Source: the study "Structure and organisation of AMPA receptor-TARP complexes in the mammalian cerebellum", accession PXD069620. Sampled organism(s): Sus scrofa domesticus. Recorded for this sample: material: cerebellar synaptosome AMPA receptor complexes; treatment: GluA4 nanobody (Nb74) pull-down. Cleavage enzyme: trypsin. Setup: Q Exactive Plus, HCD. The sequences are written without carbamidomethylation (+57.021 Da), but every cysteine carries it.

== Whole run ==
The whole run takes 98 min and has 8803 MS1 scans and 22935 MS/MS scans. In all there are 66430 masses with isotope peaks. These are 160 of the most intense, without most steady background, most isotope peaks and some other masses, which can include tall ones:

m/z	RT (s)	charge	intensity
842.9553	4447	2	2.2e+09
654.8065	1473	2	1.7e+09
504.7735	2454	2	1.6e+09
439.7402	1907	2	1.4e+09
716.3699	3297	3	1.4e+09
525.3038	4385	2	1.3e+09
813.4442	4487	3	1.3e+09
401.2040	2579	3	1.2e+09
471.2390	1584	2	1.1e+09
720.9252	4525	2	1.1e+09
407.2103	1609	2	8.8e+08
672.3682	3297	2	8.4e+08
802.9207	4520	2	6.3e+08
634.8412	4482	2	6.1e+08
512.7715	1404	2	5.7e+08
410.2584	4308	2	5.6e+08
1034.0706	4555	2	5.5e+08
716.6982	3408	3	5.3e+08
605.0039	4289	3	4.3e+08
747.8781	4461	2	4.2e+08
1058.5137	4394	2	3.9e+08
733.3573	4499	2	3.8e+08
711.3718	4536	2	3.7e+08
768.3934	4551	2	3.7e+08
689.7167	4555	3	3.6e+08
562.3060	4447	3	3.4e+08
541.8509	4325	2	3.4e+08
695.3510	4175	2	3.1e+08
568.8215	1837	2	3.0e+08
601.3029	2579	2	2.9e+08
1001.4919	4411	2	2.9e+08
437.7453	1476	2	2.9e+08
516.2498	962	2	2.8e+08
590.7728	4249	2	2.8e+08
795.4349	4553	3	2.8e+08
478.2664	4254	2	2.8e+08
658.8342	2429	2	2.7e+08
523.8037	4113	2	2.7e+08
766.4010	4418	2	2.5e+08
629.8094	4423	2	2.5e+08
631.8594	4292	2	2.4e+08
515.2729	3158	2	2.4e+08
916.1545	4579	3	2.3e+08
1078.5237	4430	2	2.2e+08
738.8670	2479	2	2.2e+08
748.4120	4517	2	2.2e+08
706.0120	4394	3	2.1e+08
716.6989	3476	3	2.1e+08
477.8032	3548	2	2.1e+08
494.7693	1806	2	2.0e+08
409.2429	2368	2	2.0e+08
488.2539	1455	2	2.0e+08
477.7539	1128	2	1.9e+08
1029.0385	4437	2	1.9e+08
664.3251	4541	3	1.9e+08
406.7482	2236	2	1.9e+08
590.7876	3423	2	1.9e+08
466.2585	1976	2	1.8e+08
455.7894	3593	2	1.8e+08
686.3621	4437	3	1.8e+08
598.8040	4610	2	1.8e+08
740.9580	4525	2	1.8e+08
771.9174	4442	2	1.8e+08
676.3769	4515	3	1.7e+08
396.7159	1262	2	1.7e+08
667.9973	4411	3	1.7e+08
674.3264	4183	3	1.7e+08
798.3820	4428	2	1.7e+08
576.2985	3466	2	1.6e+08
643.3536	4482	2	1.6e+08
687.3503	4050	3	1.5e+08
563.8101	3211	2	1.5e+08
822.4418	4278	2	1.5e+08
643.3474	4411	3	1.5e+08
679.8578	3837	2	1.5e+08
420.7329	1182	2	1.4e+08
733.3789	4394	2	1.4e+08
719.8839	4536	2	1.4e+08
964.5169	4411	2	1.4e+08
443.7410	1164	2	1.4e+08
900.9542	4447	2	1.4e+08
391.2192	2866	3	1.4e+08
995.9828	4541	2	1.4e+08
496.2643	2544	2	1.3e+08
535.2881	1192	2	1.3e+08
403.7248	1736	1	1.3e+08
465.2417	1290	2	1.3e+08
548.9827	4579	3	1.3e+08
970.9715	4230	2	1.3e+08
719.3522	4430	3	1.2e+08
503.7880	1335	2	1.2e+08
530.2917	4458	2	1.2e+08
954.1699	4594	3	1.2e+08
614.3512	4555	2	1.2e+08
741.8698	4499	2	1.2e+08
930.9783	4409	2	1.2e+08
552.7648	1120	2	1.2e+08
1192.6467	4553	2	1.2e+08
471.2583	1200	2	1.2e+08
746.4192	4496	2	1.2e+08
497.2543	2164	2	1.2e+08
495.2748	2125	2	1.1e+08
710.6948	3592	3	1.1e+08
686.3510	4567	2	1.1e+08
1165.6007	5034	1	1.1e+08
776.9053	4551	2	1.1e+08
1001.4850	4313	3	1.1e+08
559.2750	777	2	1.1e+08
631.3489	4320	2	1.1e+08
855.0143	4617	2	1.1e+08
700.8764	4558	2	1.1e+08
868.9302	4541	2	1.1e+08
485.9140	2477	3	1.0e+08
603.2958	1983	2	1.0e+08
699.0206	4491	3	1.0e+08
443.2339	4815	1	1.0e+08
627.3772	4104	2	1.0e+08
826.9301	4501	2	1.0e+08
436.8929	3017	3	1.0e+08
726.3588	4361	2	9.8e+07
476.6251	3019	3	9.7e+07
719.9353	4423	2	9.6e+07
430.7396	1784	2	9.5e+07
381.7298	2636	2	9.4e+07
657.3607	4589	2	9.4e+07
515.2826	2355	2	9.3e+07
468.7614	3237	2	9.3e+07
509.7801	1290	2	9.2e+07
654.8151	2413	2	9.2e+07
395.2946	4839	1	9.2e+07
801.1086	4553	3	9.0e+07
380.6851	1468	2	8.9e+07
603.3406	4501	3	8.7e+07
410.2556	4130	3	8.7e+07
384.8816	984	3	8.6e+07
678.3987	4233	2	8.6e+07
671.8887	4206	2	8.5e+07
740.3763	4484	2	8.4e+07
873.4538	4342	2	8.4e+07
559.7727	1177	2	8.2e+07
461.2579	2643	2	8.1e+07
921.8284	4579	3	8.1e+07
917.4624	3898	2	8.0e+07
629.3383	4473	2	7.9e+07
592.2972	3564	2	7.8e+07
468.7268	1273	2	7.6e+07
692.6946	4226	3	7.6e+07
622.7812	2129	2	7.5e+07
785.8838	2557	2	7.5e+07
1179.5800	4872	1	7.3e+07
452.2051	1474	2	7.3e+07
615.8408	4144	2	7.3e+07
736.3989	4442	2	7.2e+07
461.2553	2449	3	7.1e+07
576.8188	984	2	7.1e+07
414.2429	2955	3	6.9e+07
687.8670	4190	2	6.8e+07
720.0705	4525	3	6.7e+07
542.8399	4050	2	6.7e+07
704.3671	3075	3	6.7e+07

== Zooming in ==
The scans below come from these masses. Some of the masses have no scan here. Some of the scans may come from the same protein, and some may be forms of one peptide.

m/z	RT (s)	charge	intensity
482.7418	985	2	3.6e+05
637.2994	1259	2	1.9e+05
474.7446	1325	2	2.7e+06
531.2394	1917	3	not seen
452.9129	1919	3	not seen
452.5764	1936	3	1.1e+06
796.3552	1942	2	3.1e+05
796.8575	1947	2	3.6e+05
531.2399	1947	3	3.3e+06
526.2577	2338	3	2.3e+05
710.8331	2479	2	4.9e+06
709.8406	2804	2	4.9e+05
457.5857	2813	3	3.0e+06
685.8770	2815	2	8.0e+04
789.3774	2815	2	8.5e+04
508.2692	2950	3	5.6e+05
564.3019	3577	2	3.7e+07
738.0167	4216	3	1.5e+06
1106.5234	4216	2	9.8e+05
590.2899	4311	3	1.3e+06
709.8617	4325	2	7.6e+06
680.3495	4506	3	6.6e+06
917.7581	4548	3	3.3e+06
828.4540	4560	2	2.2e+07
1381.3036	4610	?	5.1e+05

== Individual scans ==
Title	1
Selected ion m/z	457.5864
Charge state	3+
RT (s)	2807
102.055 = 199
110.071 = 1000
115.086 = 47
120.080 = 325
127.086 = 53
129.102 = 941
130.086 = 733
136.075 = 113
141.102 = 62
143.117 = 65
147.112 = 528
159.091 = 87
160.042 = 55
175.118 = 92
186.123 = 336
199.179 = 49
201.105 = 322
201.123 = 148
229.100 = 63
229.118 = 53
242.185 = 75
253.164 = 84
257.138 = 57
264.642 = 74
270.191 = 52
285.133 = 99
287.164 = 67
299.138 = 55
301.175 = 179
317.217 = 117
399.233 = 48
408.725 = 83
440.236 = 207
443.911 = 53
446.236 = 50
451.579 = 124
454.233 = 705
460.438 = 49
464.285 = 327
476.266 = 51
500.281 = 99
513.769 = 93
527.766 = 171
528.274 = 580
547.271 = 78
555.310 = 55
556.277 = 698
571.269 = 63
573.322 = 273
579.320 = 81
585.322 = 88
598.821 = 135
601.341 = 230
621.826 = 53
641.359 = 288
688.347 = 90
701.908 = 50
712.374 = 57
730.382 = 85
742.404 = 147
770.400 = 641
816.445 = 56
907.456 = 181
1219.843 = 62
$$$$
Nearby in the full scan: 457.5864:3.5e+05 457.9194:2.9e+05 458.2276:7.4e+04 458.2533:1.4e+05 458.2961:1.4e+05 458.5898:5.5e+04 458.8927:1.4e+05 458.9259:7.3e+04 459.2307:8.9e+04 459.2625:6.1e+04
Proposed peptides:
* IREEIEHFGIK [confident, 99%]
Protein: Septin 4 (SEPTIN4, A0A8D0MUH8)
Fragment annotation: imm. H at 110.071; y1-H2O at 129.102; y1-NH3 at 130.086; b7^2 at 454.233; b9^2 at 556.277; b6 at 770.400; b4 at 528.274; y1 at 147.112; y4 at 464.285; imm. F at 120.080; b5 at 641.359; y5 at 601.341; imm. E at 102.055; b7 at 907.456; y5^2 at 301.175; b8^2 at 527.766; a6 at 742.404; precursor-H2O^3 at 451.579; y3 at 317.217; a4 at 500.281; HF internal at 285.133; y6 at 730.382; b2-NH3 at 253.164; b9-H2O^2 at 547.271; y2-H2O at 242.185; b4^2 at 264.642; y6-H2O at 712.374; HF-CO internal at 257.138; b2-NH3^2 at 127.086; b2 at 270.191; b3 at 399.233

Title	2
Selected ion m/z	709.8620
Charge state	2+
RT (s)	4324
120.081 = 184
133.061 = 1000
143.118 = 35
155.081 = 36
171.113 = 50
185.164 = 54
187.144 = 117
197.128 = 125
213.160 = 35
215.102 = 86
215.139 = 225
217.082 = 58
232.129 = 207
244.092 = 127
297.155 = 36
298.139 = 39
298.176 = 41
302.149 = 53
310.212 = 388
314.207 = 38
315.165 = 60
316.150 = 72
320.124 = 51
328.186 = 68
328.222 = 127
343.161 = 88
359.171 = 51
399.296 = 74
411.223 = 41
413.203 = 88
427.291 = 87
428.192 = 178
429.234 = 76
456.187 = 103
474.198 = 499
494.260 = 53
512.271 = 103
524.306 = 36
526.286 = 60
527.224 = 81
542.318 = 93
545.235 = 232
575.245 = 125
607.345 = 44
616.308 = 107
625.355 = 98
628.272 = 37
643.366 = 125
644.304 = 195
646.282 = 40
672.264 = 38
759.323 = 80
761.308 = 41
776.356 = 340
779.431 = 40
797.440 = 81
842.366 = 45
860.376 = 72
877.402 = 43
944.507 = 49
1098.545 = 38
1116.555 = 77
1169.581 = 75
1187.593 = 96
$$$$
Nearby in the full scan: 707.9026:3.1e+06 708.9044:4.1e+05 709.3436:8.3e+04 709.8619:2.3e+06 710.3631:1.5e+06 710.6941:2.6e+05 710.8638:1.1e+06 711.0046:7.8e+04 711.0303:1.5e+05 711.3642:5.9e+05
Proposed peptides:
* LTIVDTPGFGDAVN [confident, 99%]
Protein: Septin 4 (SEPTIN4, A0A8D0MUH8)
Fragment annotation: y1 at 133.061; PGFGD internal at 474.198; b3-H2O at 310.212; y8 at 776.356; PGFGDA internal at 545.235; b2 at 215.139; y2 at 232.129; imm. F at 120.081; GDA internal at 244.092; b3 at 328.222; b6 at 643.366; b2-H2O at 197.128; a2 at 187.144; b6-H2O at 625.355; b12 at 1187.593; b5 at 542.318; GDAV internal at 343.161; VDTP internal at 413.203; b4 at 427.291; y2-NH3 at 215.102; b8 at 797.440; y8-NH3 at 759.323; b11 at 1116.555; TIVD internal at 429.234; b12-H2O at 1169.581; a4 at 399.296; y9-NH3 at 860.376; VDT internal at 316.150; IVD internal at 328.186; DT internal at 217.082; IV-CO internal at 185.164; PGF internal at 302.149; FGD internal at 320.124; PGFG internal at 359.171; AV internal at 171.113; b9 at 944.507; y9 at 877.402; b8-H2O at 779.431; VDT-H2O internal at 298.139; b11-H2O at 1098.545; TIV internal at 314.207; b5-H2O at 524.306; PG internal at 155.081; IV internal at 213.160; AV-CO internal at 143.118

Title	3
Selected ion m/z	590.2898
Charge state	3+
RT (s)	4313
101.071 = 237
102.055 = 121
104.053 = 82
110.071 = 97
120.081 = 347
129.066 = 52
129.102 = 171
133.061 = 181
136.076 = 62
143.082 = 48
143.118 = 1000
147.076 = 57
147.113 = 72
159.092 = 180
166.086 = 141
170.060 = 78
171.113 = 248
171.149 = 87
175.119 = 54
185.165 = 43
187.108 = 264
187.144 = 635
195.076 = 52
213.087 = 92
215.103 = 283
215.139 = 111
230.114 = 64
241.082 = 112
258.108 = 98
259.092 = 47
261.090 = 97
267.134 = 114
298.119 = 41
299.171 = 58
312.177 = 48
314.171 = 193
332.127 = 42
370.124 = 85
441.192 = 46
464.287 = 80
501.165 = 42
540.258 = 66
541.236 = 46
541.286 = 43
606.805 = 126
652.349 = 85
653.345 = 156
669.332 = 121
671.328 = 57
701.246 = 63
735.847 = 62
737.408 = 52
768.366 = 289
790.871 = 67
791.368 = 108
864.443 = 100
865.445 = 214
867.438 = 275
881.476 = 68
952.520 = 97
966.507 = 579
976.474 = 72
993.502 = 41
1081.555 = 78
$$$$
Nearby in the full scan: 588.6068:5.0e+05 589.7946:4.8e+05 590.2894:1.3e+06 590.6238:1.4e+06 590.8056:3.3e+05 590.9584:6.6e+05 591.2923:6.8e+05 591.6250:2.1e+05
Proposed peptides:
* GIQEEMEALVKDHGVN [confident, 99%]
Protein: Dihydropyrimidinase-related protein 2 (DPYSL2, F1RJT3)
Fragment annotation: a2 at 143.118; y2-NH3 at 215.103; b2 at 171.113; imm. Q at 101.071; EAL internal at 314.171; y1 at 133.061; y11^2 at 606.805; imm. E at 102.055; y6 at 669.332; y14-NH3^2 at 791.368; imm. H at 110.071; y9 at 952.520; imm. M at 104.053; y10 at 1081.555; y8 at 881.476; y14-H2O^2 at 790.871; y13^2 at 735.847; b3 at 299.171; y12^2 at 671.328; y5 at 541.236; y10^2 at 541.286; MEA internal at 332.127

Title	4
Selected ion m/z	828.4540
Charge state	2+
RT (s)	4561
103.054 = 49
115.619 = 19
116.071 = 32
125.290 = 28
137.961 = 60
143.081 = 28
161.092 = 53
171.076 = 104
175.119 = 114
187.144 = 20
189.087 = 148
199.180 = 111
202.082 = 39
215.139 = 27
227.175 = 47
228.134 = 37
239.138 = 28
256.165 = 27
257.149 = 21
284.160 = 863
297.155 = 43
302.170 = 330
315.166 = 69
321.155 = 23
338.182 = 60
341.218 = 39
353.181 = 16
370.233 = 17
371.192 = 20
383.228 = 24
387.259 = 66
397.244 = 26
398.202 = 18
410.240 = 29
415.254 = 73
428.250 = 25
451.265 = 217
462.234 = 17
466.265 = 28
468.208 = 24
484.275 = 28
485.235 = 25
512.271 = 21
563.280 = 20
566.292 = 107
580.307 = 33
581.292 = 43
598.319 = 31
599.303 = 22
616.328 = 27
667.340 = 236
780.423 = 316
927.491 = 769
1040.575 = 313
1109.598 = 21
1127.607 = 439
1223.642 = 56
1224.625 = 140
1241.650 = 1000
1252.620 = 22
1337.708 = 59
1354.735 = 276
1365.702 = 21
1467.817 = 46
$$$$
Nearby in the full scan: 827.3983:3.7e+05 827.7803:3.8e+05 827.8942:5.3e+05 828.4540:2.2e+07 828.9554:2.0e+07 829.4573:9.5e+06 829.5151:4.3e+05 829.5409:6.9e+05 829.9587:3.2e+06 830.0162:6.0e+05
Proposed peptides:
* STLINSLFLTDLYR [confident, 99%]
Protein: Septin 4 (SEPTIN4, A0A8D0MUH8)
Fragment annotation: y10 at 1241.650; b3-H2O at 284.160; y7 at 927.491; y9 at 1127.607; b3 at 302.170; y6 at 780.423; y8 at 1040.575; y11 at 1354.735; y5 at 667.340; y3 at 451.265; b2 at 189.087; y10-NH3 at 1224.625; y1 at 175.119; LI-CO internal at 199.180; y4 at 566.292; b2-H2O at 171.076; b4 at 415.254; INS internal at 315.166; a4 at 387.259; y2 at 338.182; y11-NH3 at 1337.708; y10-H2O at 1223.642; a2 at 161.092; LI internal at 227.175; y12 at 1467.817; INS-H2O internal at 297.155; NS internal at 202.082; LIN internal at 341.218; IN internal at 228.134; b6-H2O at 598.319; TL internal at 215.139; b6 at 616.328; b4-H2O at 397.244; LINS internal at 428.250; y2-NH3 at 321.155; b6-NH3 at 599.303; b5-NH3 at 512.271; y9-H2O at 1109.598; TL-CO internal at 187.144; NSLF internal at 462.234

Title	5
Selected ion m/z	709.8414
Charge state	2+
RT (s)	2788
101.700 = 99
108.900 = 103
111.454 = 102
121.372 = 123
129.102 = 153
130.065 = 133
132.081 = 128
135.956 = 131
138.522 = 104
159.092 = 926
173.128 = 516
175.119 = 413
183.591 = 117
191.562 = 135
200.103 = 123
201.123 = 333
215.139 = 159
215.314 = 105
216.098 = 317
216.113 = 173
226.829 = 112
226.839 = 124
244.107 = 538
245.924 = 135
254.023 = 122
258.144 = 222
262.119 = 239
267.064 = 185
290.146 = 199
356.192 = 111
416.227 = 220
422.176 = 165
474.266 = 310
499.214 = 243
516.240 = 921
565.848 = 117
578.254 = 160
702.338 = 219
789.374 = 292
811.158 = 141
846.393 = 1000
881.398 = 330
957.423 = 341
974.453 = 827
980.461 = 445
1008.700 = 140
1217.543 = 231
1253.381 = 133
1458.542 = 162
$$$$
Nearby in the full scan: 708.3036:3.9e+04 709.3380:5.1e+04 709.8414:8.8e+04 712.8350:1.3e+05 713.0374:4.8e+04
Proposed peptides:
* SLGWQGSSVPEDR picked at isotope +1 [confident, 99%]
Protein: Septin 4 (SEPTIN4, A0A8D0MUH8)
Fragment annotation: y8 at 846.393; imm. W at 159.092; y4 at 516.240; y9 at 974.453; GW internal at 244.107; a2 at 173.128; y1 at 175.119; y9-NH3 at 957.423; b2 at 201.123; y7 at 789.374; y4-NH3 at 499.214; y11 at 1217.543; b3 at 258.144; y6 at 702.338; y2 at 290.146; GW-CO internal at 216.113

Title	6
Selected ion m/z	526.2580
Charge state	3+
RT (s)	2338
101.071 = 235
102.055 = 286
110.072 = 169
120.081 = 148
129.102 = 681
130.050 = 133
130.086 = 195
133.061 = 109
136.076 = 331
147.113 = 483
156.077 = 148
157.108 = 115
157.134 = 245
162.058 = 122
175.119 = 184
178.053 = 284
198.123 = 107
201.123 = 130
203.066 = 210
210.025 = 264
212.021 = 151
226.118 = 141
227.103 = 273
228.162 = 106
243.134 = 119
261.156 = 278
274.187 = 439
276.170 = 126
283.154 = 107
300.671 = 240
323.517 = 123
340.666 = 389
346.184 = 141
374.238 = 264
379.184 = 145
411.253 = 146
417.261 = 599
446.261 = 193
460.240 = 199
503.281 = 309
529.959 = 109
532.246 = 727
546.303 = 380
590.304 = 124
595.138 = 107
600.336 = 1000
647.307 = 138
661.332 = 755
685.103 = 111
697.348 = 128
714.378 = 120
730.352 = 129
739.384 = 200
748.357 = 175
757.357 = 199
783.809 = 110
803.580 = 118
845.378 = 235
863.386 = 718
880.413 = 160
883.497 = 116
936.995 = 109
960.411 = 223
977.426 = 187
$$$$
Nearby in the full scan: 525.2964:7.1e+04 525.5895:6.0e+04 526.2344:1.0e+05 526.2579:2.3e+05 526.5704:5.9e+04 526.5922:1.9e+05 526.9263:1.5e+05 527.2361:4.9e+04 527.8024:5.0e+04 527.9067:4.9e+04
Proposed peptides:
* RFLEDSDNPELNK [confident, 99%]
Protein: Septin 4 (SEPTIN4, A0A8D0MUH8)
Fragment annotation: y5 at 600.336; b5 at 661.332; b7 at 863.386; y1-H2O at 129.102; b3 at 417.261; y1 at 147.113; b4 at 546.303; y4 at 503.281; imm. E at 102.055; y2 at 261.156; PE internal at 227.103; y3 at 374.238; y5^2 at 300.671; b7-H2O at 845.378; b8-NH3 at 960.411; DS internal at 203.066; y1-NH3 at 130.086; b8 at 977.426; b6 at 748.357; imm. F at 120.081; b6-H2O at 730.352; y6-NH3 at 697.348; y6 at 714.378; LE internal at 243.134

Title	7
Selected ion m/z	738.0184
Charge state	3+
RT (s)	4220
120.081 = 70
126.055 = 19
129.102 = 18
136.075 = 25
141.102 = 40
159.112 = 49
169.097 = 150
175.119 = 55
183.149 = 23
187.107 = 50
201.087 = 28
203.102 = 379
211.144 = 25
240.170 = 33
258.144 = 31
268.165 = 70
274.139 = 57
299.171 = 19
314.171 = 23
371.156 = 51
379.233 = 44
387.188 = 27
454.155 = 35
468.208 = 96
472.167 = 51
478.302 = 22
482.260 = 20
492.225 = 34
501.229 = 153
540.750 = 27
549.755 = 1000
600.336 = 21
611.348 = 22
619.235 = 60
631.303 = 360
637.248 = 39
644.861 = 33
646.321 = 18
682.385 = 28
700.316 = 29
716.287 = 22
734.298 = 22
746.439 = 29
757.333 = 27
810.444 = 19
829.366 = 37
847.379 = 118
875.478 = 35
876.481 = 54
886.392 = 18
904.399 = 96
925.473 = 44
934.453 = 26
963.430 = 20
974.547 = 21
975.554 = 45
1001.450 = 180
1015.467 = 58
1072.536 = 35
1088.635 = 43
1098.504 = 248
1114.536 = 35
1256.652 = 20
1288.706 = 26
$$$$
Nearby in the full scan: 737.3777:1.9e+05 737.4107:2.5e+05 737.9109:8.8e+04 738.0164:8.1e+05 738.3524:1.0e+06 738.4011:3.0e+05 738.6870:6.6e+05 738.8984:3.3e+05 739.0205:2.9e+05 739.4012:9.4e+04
Proposed peptides:
* ESGTDFPIPAVPPGTDPETER [fairly confident, 90%]
Protein: Septin 4 (SEPTIN4, A0A8D0MUH8)
Fragment annotation: y10^2 at 549.755; y5 at 631.303; y10 at 1098.504; y9 at 1001.450; y9^2 at 501.229; PA internal at 169.097; b8 at 847.379; PPGTD internal at 468.208; y8 at 904.399; PAV internal at 268.165; imm. F at 120.081; b6-H2O at 619.235; b10 at 1015.467; y1 at 175.119; PGTD internal at 371.156; b5-H2O at 472.167; PIPA internal at 379.233; PA-CO internal at 141.102; b6 at 637.248; b8-H2O at 829.366; b11 at 1114.536; y9-H2O^2 at 492.225; y10-H2O^2 at 540.750; PI internal at 211.144; PI-CO internal at 183.149; b7-H2O at 716.287; b7 at 734.298; PIPAV internal at 478.302; y8-H2O at 886.392

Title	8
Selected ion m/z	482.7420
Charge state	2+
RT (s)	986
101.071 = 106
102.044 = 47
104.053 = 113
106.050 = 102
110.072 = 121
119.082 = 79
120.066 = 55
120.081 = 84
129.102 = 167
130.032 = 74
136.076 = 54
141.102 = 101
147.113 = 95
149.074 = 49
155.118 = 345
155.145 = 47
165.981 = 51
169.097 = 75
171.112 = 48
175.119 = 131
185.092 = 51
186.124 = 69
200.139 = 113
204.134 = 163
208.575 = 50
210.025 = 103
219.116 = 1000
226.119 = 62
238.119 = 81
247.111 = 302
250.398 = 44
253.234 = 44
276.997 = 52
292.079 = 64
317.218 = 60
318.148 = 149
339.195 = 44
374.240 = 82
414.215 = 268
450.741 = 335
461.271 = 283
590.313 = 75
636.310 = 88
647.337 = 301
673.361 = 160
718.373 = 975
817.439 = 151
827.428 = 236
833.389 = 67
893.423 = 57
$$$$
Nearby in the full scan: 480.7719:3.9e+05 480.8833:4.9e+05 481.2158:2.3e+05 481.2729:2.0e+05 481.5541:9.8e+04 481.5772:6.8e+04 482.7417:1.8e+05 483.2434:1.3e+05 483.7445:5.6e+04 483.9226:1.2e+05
Proposed peptides:
* M[Oxidation]VAGESGLGK [confident, 99%]
Protein: Septin 4 (SEPTIN4, A0A8D0MUH8)
Fragment annotation: a2 at 219.116; y8 at 718.373; precursor-CH4SO^2 at 450.741; b2 at 247.111; y7 at 647.337; y5 at 461.271; y1-H2O at 129.102; y2 at 204.134; y9 at 817.439; b3 at 318.148; imm. M at 104.053; y1 at 147.113; y4 at 374.240; y6 at 590.313; y2-H2O at 186.124; y3 at 317.218; VA internal at 171.112

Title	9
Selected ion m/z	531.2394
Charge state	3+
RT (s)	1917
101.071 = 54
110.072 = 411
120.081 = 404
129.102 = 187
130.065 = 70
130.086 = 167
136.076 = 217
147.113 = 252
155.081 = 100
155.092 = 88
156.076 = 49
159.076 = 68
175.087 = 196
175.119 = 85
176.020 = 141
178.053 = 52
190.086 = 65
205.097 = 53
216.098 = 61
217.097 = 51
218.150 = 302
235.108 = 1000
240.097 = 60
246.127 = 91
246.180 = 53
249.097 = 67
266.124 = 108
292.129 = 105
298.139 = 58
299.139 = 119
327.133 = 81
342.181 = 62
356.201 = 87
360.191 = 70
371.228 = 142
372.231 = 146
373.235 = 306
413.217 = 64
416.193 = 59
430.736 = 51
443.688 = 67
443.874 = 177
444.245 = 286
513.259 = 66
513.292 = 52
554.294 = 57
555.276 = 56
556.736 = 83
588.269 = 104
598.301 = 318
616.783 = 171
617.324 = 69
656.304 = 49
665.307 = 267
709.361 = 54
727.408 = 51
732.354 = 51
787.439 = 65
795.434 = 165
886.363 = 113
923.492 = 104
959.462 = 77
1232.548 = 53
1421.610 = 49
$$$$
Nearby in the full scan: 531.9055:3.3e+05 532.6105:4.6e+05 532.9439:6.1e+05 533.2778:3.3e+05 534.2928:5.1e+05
Proposed peptides:
* DFPGSESYHQPEAK [confident, 99%]
Protein: Septin 4 (SEPTIN4, A0A8D0MUH8)
Fragment annotation: a2 at 235.108; imm. H at 110.072; imm. F at 120.081; y2 at 218.150; y4 at 444.245; y12^2 at 665.307; y1 at 147.113; imm. Y at 136.076; y1-H2O at 129.102; y12^3 at 443.874; y11^2 at 616.783; y1-NH3 at 130.086; HQ internal at 266.124; y10^2 at 588.269; PG internal at 155.081; y8 at 959.462; PEA internal at 298.139; y5-H2O at 554.294; y5-NH3 at 555.276; imm. Q at 101.071; y6 at 709.361; y11 at 1232.548; y12-H2O^2 at 656.304

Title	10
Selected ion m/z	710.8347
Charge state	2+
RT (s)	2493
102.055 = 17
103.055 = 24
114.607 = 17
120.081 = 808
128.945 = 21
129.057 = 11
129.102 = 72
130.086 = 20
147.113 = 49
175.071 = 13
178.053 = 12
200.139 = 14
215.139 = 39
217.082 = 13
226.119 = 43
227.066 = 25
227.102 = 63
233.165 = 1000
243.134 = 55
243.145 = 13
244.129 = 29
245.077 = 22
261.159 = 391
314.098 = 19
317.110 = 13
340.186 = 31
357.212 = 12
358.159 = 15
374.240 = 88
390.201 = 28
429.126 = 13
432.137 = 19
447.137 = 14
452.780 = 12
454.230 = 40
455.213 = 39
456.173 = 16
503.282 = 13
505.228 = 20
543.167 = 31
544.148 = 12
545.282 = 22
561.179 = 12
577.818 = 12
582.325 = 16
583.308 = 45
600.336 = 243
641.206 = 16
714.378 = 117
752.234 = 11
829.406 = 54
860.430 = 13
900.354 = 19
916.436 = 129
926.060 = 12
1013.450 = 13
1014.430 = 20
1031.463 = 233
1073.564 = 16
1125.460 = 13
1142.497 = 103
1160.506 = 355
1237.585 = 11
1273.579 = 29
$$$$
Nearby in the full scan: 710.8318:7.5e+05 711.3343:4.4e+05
Against scan 6, this peptide measures about 156.10 Da lighter. Shared peaks include that scan's y1, y3, y4, y5 and y6. Moved by the same mass: that scan's b3 to 261.159 (b2 here), b4 to 390.201 (b3 here), b5 to 505.228 (b4 here).
Proposed peptides:
* FLEDSDNPELNK [confident, 99%]
Protein: Septin 4 (SEPTIN4, A0A8D0MUH8)
Fragment annotation: a2 at 233.165; imm. F at 120.081; b2 at 261.159; b10 at 1160.506; y5 at 600.336; y9 at 1031.463; y8 at 916.436; y6 at 714.378; b10-H2O at 1142.497; y3 at 374.240; y1-H2O at 129.102; PE internal at 227.102; LE internal at 243.134; y7 at 829.406; y1 at 147.113; y5-NH3 at 583.308; NPEL internal at 454.230; LE-CO internal at 215.139; PEL internal at 340.186; y11 at 1273.579; y2-NH3 at 244.129; b3 at 390.201; ED-H2O internal at 227.066; ED internal at 245.077; y9-NH3 at 1014.430; b4 at 505.228; y1-NH3 at 130.086; DSDN internal at 432.137; imm. E at 102.055; y5-H2O at 582.325; DNPE internal at 456.173; LED internal at 358.159; EDSD internal at 447.137; y9-H2O at 1013.450; y2-H2O at 243.145; SDN internal at 317.110; ED-CO internal at 217.082; y4 at 503.282; y3-NH3 at 357.212

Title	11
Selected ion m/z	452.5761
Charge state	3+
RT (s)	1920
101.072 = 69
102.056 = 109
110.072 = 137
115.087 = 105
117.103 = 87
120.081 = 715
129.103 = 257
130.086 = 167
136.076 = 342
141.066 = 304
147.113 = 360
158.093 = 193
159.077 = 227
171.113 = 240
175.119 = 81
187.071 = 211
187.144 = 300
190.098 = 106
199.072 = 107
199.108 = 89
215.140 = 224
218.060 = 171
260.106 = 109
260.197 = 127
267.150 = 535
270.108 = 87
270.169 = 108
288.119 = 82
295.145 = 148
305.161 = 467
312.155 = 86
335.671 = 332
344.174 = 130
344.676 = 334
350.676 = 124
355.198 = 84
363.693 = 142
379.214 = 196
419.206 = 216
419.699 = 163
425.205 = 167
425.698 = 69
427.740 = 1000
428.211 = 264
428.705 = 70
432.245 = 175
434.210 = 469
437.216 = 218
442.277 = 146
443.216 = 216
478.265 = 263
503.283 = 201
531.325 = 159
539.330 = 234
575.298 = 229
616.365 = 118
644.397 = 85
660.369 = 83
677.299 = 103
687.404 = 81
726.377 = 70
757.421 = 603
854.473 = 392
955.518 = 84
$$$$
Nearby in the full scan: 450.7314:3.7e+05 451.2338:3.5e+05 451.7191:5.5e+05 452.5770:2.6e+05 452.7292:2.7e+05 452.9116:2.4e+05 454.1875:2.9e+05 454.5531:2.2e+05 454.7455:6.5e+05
Proposed peptides:
* ADTLTPPEVERK [confident, 99%]
Protein: Septin 4 (SEPTIN4, A0A8D0MUH8)
Fragment annotation: y7^2 at 427.740; y6 at 757.421; y7 at 854.473; y1 at 147.113; y8^2 at 478.265; y1-H2O at 129.103; a2 at 159.077; b2 at 187.071; y6^2 at 379.214; y1-NH3 at 130.086; TPPE internal at 425.205; y4 at 531.325; imm. E at 102.056; b3-H2O at 270.108; y8 at 955.518; y5 at 660.369; b3 at 288.119

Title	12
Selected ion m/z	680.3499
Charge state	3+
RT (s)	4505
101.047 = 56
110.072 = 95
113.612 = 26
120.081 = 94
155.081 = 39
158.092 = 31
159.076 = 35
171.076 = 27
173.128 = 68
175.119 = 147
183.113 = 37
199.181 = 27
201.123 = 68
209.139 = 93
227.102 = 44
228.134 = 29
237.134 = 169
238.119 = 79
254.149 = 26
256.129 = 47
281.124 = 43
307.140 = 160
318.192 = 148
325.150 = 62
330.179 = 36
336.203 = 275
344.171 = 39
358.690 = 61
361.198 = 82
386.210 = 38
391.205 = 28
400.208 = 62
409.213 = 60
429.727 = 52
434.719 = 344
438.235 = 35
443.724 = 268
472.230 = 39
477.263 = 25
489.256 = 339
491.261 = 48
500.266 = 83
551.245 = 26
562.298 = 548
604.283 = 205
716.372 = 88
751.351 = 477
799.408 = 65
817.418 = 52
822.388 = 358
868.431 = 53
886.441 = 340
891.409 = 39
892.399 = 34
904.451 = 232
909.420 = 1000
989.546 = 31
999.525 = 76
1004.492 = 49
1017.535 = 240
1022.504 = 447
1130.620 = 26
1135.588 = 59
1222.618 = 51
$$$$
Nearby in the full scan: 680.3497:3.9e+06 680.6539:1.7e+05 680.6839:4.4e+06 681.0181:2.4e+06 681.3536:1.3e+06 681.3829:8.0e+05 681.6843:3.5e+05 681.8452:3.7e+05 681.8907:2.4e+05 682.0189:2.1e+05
Proposed peptides:
* HVVPEPGTSLLSAFDQWR [confident, 99%]
Protein: Dihydropyrimidinase-related protein 2 (DPYSL2, F1RJT3)
Fragment annotation: y7 at 909.420; b5 at 562.298; y5 at 751.351; y8 at 1022.504; y6 at 822.388; b9-H2O at 886.441; y3 at 489.256; b3 at 336.203; b9-H2O^2 at 443.724; b10 at 1017.535; b9 at 904.451; y4 at 604.283; b2 at 237.134; b3-H2O at 318.192; y1 at 175.119; imm. H at 110.072; imm. F at 120.081; a2 at 209.139; b7 at 716.372; b10-H2O^2 at 500.266; y2 at 361.198; PGT-H2O internal at 238.119; b10-H2O at 999.525; SL internal at 201.123; SL-CO internal at 173.128; b8-H2O at 799.408; b8-H2O^2 at 400.208; b7^2 at 358.690; b8^2 at 409.213; y9 at 1135.588; b8 at 817.418; y10 at 1222.618; y8-H2O at 1004.492; PGT internal at 256.129; PE internal at 227.102; PG internal at 155.081; y7-H2O at 891.409; y2-NH3 at 344.171; y3-NH3 at 472.230; SL-H2O internal at 183.113; b6^2 at 330.179; GT internal at 159.076; y7-NH3 at 892.399; a10 at 989.546; y1-NH3 at 158.092; b11 at 1130.620

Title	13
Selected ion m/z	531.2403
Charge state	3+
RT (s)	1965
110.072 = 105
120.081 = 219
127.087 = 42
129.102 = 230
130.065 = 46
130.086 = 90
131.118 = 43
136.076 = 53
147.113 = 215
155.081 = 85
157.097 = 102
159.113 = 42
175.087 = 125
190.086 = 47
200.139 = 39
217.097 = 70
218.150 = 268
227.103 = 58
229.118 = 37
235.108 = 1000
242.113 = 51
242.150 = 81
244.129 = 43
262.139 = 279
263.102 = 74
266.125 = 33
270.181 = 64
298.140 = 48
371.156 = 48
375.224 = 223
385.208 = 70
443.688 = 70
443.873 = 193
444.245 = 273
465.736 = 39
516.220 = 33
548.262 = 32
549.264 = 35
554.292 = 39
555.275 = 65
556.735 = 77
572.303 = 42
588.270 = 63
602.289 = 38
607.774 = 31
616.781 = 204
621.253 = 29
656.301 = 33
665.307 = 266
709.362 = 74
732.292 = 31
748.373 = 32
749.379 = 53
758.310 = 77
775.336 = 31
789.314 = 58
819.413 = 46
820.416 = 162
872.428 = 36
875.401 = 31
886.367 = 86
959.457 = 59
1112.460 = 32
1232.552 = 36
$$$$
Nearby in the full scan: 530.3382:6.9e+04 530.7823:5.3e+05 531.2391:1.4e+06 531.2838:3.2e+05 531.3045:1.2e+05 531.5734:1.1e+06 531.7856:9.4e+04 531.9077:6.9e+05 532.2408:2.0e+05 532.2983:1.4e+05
The same precursor as scan 9. The peaks in common include that scan's y4, y6, y8, y10^2, y11, y11^2, y12^2 and y12^3.
Proposed peptides:
* DFPGSESYHQPEAK [confident, 99%]
Protein: Septin 4 (SEPTIN4, A0A8D0MUH8)
Fragment annotation: a2 at 235.108; y4 at 444.245; y2 at 218.150; y12^2 at 665.307; y1-H2O at 129.102; imm. F at 120.081; y1 at 147.113; y11^2 at 616.781; y12^3 at 443.873; imm. H at 110.072; y1-NH3 at 130.086; PG internal at 155.081; y6 at 709.362; b2 at 263.102; y5-NH3 at 555.275; y10^2 at 588.270; y8 at 959.457; PE internal at 227.103; imm. Y at 136.076; PGS internal at 242.113; PEA internal at 298.140; PGSE internal at 371.156; y5 at 572.303; PG-CO internal at 127.087; y2-H2O at 200.139; y5-H2O at 554.292; y7 at 872.428; y11 at 1232.552; y12-H2O^2 at 656.301; HQ internal at 266.125; SYHQ internal at 516.220; y11-H2O^2 at 607.774; PGSESY internal at 621.253

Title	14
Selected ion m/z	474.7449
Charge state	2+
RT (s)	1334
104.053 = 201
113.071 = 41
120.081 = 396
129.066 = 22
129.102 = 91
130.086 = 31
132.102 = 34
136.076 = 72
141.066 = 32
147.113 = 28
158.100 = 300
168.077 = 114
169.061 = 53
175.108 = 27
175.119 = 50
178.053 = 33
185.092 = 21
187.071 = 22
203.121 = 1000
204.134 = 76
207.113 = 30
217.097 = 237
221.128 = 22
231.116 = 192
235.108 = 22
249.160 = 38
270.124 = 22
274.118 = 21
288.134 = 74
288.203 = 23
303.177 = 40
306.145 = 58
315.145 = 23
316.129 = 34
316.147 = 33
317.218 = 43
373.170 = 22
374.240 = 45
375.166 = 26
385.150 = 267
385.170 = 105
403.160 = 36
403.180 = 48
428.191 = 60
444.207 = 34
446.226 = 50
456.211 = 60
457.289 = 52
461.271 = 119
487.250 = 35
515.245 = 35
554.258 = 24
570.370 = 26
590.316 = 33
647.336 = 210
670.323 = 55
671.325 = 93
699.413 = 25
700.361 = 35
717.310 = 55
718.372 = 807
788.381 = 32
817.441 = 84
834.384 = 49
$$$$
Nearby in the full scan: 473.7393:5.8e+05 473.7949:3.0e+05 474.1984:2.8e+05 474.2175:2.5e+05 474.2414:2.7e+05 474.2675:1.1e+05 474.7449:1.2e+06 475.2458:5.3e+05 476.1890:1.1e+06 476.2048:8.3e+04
Relative to scan 8, this peptide measures about 15.99 Da lighter. The peaks in common include that scan's y2, y3, y4, y5, y6, y7, y8 and y9. Moved by the same mass: scan 8's b2 to 231.116.
Proposed peptides:
* MVAGESGLGK [confident, 99%]
Protein: Septin 4 (SEPTIN4, A0A8D0MUH8)
Fragment annotation: a2 at 203.121; y8 at 718.372; y7 at 647.336; imm. M at 104.053; b2 at 231.116; y5 at 461.271; y1-H2O at 129.102; y9 at 817.441; y2 at 204.134; GE-H2O internal at 169.061; y4 at 374.240; y3 at 317.218; y8-H2O at 700.361; y6 at 590.316; y1-NH3 at 130.086; y1 at 147.113; GE internal at 187.071; AG internal at 129.066

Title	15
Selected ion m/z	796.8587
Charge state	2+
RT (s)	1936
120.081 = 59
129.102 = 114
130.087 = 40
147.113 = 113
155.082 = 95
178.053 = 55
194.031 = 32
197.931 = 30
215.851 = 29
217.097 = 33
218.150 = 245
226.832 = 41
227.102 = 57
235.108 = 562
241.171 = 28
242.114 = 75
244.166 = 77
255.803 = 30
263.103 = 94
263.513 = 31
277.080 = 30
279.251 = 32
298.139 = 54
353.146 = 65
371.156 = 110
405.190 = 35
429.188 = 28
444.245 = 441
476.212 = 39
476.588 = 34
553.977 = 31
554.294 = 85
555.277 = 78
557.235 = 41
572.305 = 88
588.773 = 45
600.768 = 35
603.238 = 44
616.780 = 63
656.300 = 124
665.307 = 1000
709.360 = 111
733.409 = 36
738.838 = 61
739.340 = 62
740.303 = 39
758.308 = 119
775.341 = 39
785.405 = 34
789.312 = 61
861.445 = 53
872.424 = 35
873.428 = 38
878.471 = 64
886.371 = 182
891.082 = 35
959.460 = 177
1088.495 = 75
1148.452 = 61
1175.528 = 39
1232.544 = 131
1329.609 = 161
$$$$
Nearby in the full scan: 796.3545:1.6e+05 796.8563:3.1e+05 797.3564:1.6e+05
Proposed peptides:
* DFPGSESYHQPEAK picked at isotope +1 [confident, 99%]
Protein: Septin 4 (SEPTIN4, A0A8D0MUH8)
Fragment annotation: y12^2 at 665.307; a2 at 235.108; y4 at 444.245; y2 at 218.150; y8 at 959.460; y12 at 1329.609; y11 at 1232.544; y12-H2O^2 at 656.300; y1-H2O at 129.102; y1 at 147.113; y6 at 709.360; PGSE internal at 371.156; PG internal at 155.082; b2 at 263.103; y5 at 572.305; y5-H2O at 554.294; y5-NH3 at 555.277; y9 at 1088.495; PGS internal at 242.114; y11^2 at 616.780; y13^2 iso1 at 739.340; b10 at 1148.452; y13^2 at 738.838; imm. F at 120.081; PE internal at 227.102; PEA internal at 298.139; y1-NH3 at 130.087; y10 at 1175.528; y7 iso1 at 873.428; y7 at 872.424; YHQ internal at 429.188

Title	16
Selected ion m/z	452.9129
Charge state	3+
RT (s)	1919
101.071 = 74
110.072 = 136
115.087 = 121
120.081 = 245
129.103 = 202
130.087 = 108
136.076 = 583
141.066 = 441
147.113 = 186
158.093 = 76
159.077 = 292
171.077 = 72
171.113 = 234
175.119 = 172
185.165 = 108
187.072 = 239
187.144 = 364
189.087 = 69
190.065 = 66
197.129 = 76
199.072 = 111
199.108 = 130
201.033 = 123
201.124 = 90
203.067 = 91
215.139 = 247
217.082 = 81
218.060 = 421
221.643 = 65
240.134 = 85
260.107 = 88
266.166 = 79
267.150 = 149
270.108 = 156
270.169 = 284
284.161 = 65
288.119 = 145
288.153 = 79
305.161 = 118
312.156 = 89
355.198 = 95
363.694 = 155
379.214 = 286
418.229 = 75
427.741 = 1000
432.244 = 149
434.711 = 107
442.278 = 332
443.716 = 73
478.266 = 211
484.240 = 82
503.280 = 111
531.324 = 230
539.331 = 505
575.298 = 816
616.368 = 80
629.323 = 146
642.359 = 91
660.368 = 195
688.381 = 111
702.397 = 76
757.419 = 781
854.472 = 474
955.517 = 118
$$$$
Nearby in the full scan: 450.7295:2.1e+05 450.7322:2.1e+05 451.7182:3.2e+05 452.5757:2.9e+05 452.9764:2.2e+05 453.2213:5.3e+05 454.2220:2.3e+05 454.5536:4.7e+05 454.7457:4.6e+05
Proposed peptides:
* ADTLTPPEVERK picked at isotope +1 [confident, 99%]
Protein: Septin 4 (SEPTIN4, A0A8D0MUH8)
Fragment annotation: y7^2 at 427.741; y6 at 757.419; y7 at 854.472; a2 at 159.077; y6^2 at 379.214; b2 at 187.072; y4 at 531.324; y8^2 at 478.266; y1-H2O at 129.103; y5 at 660.368; y1 at 147.113; b3-H2O at 270.108; b3 at 288.119; y8 at 955.517; y1-NH3 at 130.087; y5-H2O at 642.359; b5-H2O at 484.240; y4^2 at 266.166

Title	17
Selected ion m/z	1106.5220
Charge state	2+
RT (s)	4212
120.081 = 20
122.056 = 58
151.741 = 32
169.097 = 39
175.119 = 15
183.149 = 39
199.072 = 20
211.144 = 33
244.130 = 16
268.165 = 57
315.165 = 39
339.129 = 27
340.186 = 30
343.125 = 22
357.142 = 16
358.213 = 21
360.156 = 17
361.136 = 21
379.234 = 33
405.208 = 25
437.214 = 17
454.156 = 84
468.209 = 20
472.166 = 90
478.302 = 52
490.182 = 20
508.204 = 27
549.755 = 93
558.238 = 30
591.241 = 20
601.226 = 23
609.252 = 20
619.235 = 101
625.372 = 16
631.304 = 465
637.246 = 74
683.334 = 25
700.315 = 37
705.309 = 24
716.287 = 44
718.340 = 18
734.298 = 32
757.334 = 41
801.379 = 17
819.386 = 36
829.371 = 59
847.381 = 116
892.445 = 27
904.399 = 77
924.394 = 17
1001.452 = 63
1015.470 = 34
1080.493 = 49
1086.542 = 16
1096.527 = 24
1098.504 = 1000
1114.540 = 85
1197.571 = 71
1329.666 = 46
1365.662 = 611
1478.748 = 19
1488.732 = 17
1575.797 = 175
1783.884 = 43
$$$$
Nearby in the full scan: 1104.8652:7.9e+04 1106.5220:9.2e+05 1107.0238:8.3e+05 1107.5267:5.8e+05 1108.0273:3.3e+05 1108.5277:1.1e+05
The same neutral mass as scan 7, at another charge and at about the same time. Recurring here: that scan's b10, b11, y1, y5, y8, y9, y10 and y10^2.
Proposed peptides:
* ESGTDFPIPAVPPGTDPETER [confident, 99%]
Protein: Septin 4 (SEPTIN4, A0A8D0MUH8)
Fragment annotation: y10 at 1098.504; b14 at 1365.662; y5 at 631.304; y15 at 1575.797; b8 at 847.381; b6-H2O at 619.235; y10^2 at 549.755; b5-H2O at 472.166; b11 at 1114.540; y8 at 904.399; b6 at 637.246; y11 at 1197.571; y9 at 1001.452; b8-H2O at 829.371; PAV internal at 268.165; PIPAV internal at 478.302; y10-H2O at 1080.493; b7-H2O at 716.287; PA internal at 169.097; PI-CO internal at 183.149; a8 at 819.386; b10 at 1015.470; PIPA internal at 379.234; PI internal at 211.144; b7 at 734.298; y13^2 at 683.334; y3 at 405.208; b11-H2O at 1096.527; SGTD internal at 361.136; FPI internal at 358.213; b2-H2O at 199.072; b5 at 490.182; a6 at 609.252; PPGTD internal at 468.209; imm. F at 120.081; y14 at 1478.748; DFP internal at 360.156; a11 at 1086.542; b4-H2O at 357.142; y1 at 175.119

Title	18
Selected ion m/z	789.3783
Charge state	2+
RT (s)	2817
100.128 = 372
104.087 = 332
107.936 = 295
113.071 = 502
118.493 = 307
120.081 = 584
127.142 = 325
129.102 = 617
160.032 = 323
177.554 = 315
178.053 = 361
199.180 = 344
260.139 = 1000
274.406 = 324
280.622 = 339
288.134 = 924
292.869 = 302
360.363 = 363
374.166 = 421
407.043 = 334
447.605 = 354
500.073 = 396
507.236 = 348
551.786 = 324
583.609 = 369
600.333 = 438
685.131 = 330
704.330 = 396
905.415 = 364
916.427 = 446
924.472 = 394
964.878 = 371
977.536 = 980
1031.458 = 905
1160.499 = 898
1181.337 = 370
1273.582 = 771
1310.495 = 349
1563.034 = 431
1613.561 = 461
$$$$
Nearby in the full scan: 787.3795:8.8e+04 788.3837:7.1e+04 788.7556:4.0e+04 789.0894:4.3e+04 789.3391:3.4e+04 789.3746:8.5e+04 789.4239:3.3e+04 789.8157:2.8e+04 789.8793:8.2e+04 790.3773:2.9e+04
Proposed peptides:
* RFLEDSDNPELNK picked at isotope +1 [tentative, 45%]
Protein: Septin 4 (SEPTIN4, A0A8D0MUH8), if the peptide is right
Fragment annotation: y9 at 1031.458; y10 at 1160.499; y11 at 1273.582; y1-H2O at 129.102; imm. F at 120.081; y8 at 916.427; y5 at 600.333

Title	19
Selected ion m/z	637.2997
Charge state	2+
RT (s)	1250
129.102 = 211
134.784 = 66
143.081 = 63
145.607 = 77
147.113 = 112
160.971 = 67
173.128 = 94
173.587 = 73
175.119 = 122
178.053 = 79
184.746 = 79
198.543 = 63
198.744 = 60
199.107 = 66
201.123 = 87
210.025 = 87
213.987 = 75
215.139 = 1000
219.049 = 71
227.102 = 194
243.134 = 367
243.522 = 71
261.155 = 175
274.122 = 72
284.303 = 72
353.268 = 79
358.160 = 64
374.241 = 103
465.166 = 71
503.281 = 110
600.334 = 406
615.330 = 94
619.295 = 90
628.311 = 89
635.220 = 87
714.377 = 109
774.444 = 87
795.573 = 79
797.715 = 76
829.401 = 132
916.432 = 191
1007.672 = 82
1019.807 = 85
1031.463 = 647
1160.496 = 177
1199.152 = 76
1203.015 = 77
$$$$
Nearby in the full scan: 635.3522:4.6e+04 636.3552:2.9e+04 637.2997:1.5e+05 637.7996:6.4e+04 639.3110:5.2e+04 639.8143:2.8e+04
Against scan 10, the neutral mass is about 147.07 Da lighter. Shared peaks include scan 10's y1, y3, y4, y5, y6, y7, y8 and y9. Shifted by that mass: that scan's b3 to 243.134 (b2 here), b4 to 358.160 (b3 here).
Proposed peptides:
* LEDSDNPELNK [confident, 99%]
Protein: Septin 4 (SEPTIN4, A0A8D0MUH8)
Fragment annotation: a2 at 215.139; y9 at 1031.463; y5 at 600.334; b2 at 243.134; y1-H2O at 129.102; PE internal at 227.102; y8 at 916.432; y10 at 1160.496; y2 at 261.155; y7 at 829.401; y1 at 147.113; y4 at 503.281; y6 at 714.377; y3 at 374.241; PE-CO internal at 199.107; b3 at 358.160

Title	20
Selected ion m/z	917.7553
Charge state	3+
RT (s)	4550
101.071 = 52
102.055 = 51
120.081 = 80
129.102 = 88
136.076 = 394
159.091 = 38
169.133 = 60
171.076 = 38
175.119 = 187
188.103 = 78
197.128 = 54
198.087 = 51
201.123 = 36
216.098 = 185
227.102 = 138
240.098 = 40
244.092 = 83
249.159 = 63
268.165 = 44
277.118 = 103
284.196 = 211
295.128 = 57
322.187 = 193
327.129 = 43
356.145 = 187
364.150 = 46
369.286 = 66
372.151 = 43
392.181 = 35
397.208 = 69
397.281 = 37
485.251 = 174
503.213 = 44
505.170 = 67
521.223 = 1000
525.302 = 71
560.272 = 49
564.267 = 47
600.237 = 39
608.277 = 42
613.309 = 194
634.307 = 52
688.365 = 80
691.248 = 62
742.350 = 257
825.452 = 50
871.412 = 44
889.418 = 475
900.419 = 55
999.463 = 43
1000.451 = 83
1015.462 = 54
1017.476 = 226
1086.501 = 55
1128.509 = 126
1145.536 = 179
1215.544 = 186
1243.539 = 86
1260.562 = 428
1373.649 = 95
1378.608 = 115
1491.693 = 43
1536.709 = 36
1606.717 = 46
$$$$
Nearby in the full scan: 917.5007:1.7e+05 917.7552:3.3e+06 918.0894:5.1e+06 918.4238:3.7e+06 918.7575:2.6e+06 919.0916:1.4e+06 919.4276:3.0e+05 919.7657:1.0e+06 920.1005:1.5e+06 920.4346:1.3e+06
Proposed peptides:
* NTECWKPVAEYIDQQFEQYFR [confident, 99%]
Protein: Septin 4 (SEPTIN4, A0A8D0MUH8)
Fragment annotation: EYID internal at 521.223; y6 at 889.418; y9 at 1260.562; imm. Y at 136.076; y5 at 742.350; y7 at 1017.476; y4 at 613.309; y2 at 322.187; y1 at 175.119; b10 at 1215.544; b2 at 216.098; y8 at 1145.536; y3 at 485.251; y8-NH3 at 1128.509; b11 at 1378.608; FE internal at 277.118; y10 at 1373.649; y9-NH3 at 1243.539; y7-NH3 at 1000.451; DQ internal at 244.092; imm. F at 120.081; a2 at 188.103; PVAE internal at 397.208; b4 at 505.170; b5 at 691.248; PV-CO internal at 169.133; b9 at 1086.501; PV internal at 197.128; b8 at 1015.462; imm. Q at 101.071; b2-H2O at 198.087; imm. E at 102.055; PVAEY internal at 560.272; y8-H2O^2 at 564.267; b13 at 1606.717; AEY internal at 364.150; y6-H2O at 871.412; PVA internal at 268.165; y7-H2O at 999.463; b3-H2O at 327.129; b12 at 1491.693; DQQ internal at 372.151; b10^2 at 608.277; imm. W at 159.091; y11 at 1536.709; YID internal at 392.181

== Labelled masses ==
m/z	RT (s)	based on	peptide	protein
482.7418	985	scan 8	M[Oxidation]VAGESGLGK	SEPTIN4
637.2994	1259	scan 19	LEDSDNPELNK	SEPTIN4
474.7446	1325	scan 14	MVAGESGLGK	SEPTIN4
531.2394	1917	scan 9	DFPGSESYHQPEAK	SEPTIN4
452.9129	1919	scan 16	ADTLTPPEVERK picked at isotope +1	SEPTIN4
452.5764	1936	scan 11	ADTLTPPEVERK	SEPTIN4
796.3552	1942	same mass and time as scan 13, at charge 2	DFPGSESYHQPEAK	SEPTIN4
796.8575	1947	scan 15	DFPGSESYHQPEAK picked at isotope +1	SEPTIN4
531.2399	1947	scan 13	DFPGSESYHQPEAK	SEPTIN4
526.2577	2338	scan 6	RFLEDSDNPELNK	SEPTIN4
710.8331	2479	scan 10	FLEDSDNPELNK	SEPTIN4
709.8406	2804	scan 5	SLGWQGSSVPEDR picked at isotope +1	SEPTIN4
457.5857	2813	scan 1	IREEIEHFGIK	SEPTIN4
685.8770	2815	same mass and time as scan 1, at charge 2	IREEIEHFGIK	SEPTIN4
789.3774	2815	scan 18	RFLEDSDNPELNK picked at isotope +1 (only a guess)	SEPTIN4, if the peptide is right
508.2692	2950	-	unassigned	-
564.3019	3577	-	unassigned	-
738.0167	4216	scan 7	ESGTDFPIPAVPPGTDPETER	SEPTIN4
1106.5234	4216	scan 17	ESGTDFPIPAVPPGTDPETER	SEPTIN4
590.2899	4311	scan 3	GIQEEMEALVKDHGVN	DPYSL2
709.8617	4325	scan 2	LTIVDTPGFGDAVN	SEPTIN4
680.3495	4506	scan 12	HVVPEPGTSLLSAFDQWR	DPYSL2
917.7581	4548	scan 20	NTECWKPVAEYIDQQFEQYFR	SEPTIN4
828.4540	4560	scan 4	STLINSLFLTDLYR	SEPTIN4
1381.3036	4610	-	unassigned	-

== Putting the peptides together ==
- Scans 1, 2, 4, 5, 6, 7, 8, 9, 10, 11, 13, 14, 15, 16, 17, 19 and 20: 12 peptides of Septin 4 (SEPTIN4, A0A8D0MUH8). These scans cover residues 4-16, 23-35, 39-52, 147-170, 203-237, 290-301, 305-315 and 430-450 of its 477 residues. Scan 18 may belong here too.
- Scans 3 and 12: 2 peptides of Dihydropyrimidinase-related protein 2 (DPYSL2, F1RJT3). These scans cover residues 212-229 and 252-267 of its 677 residues.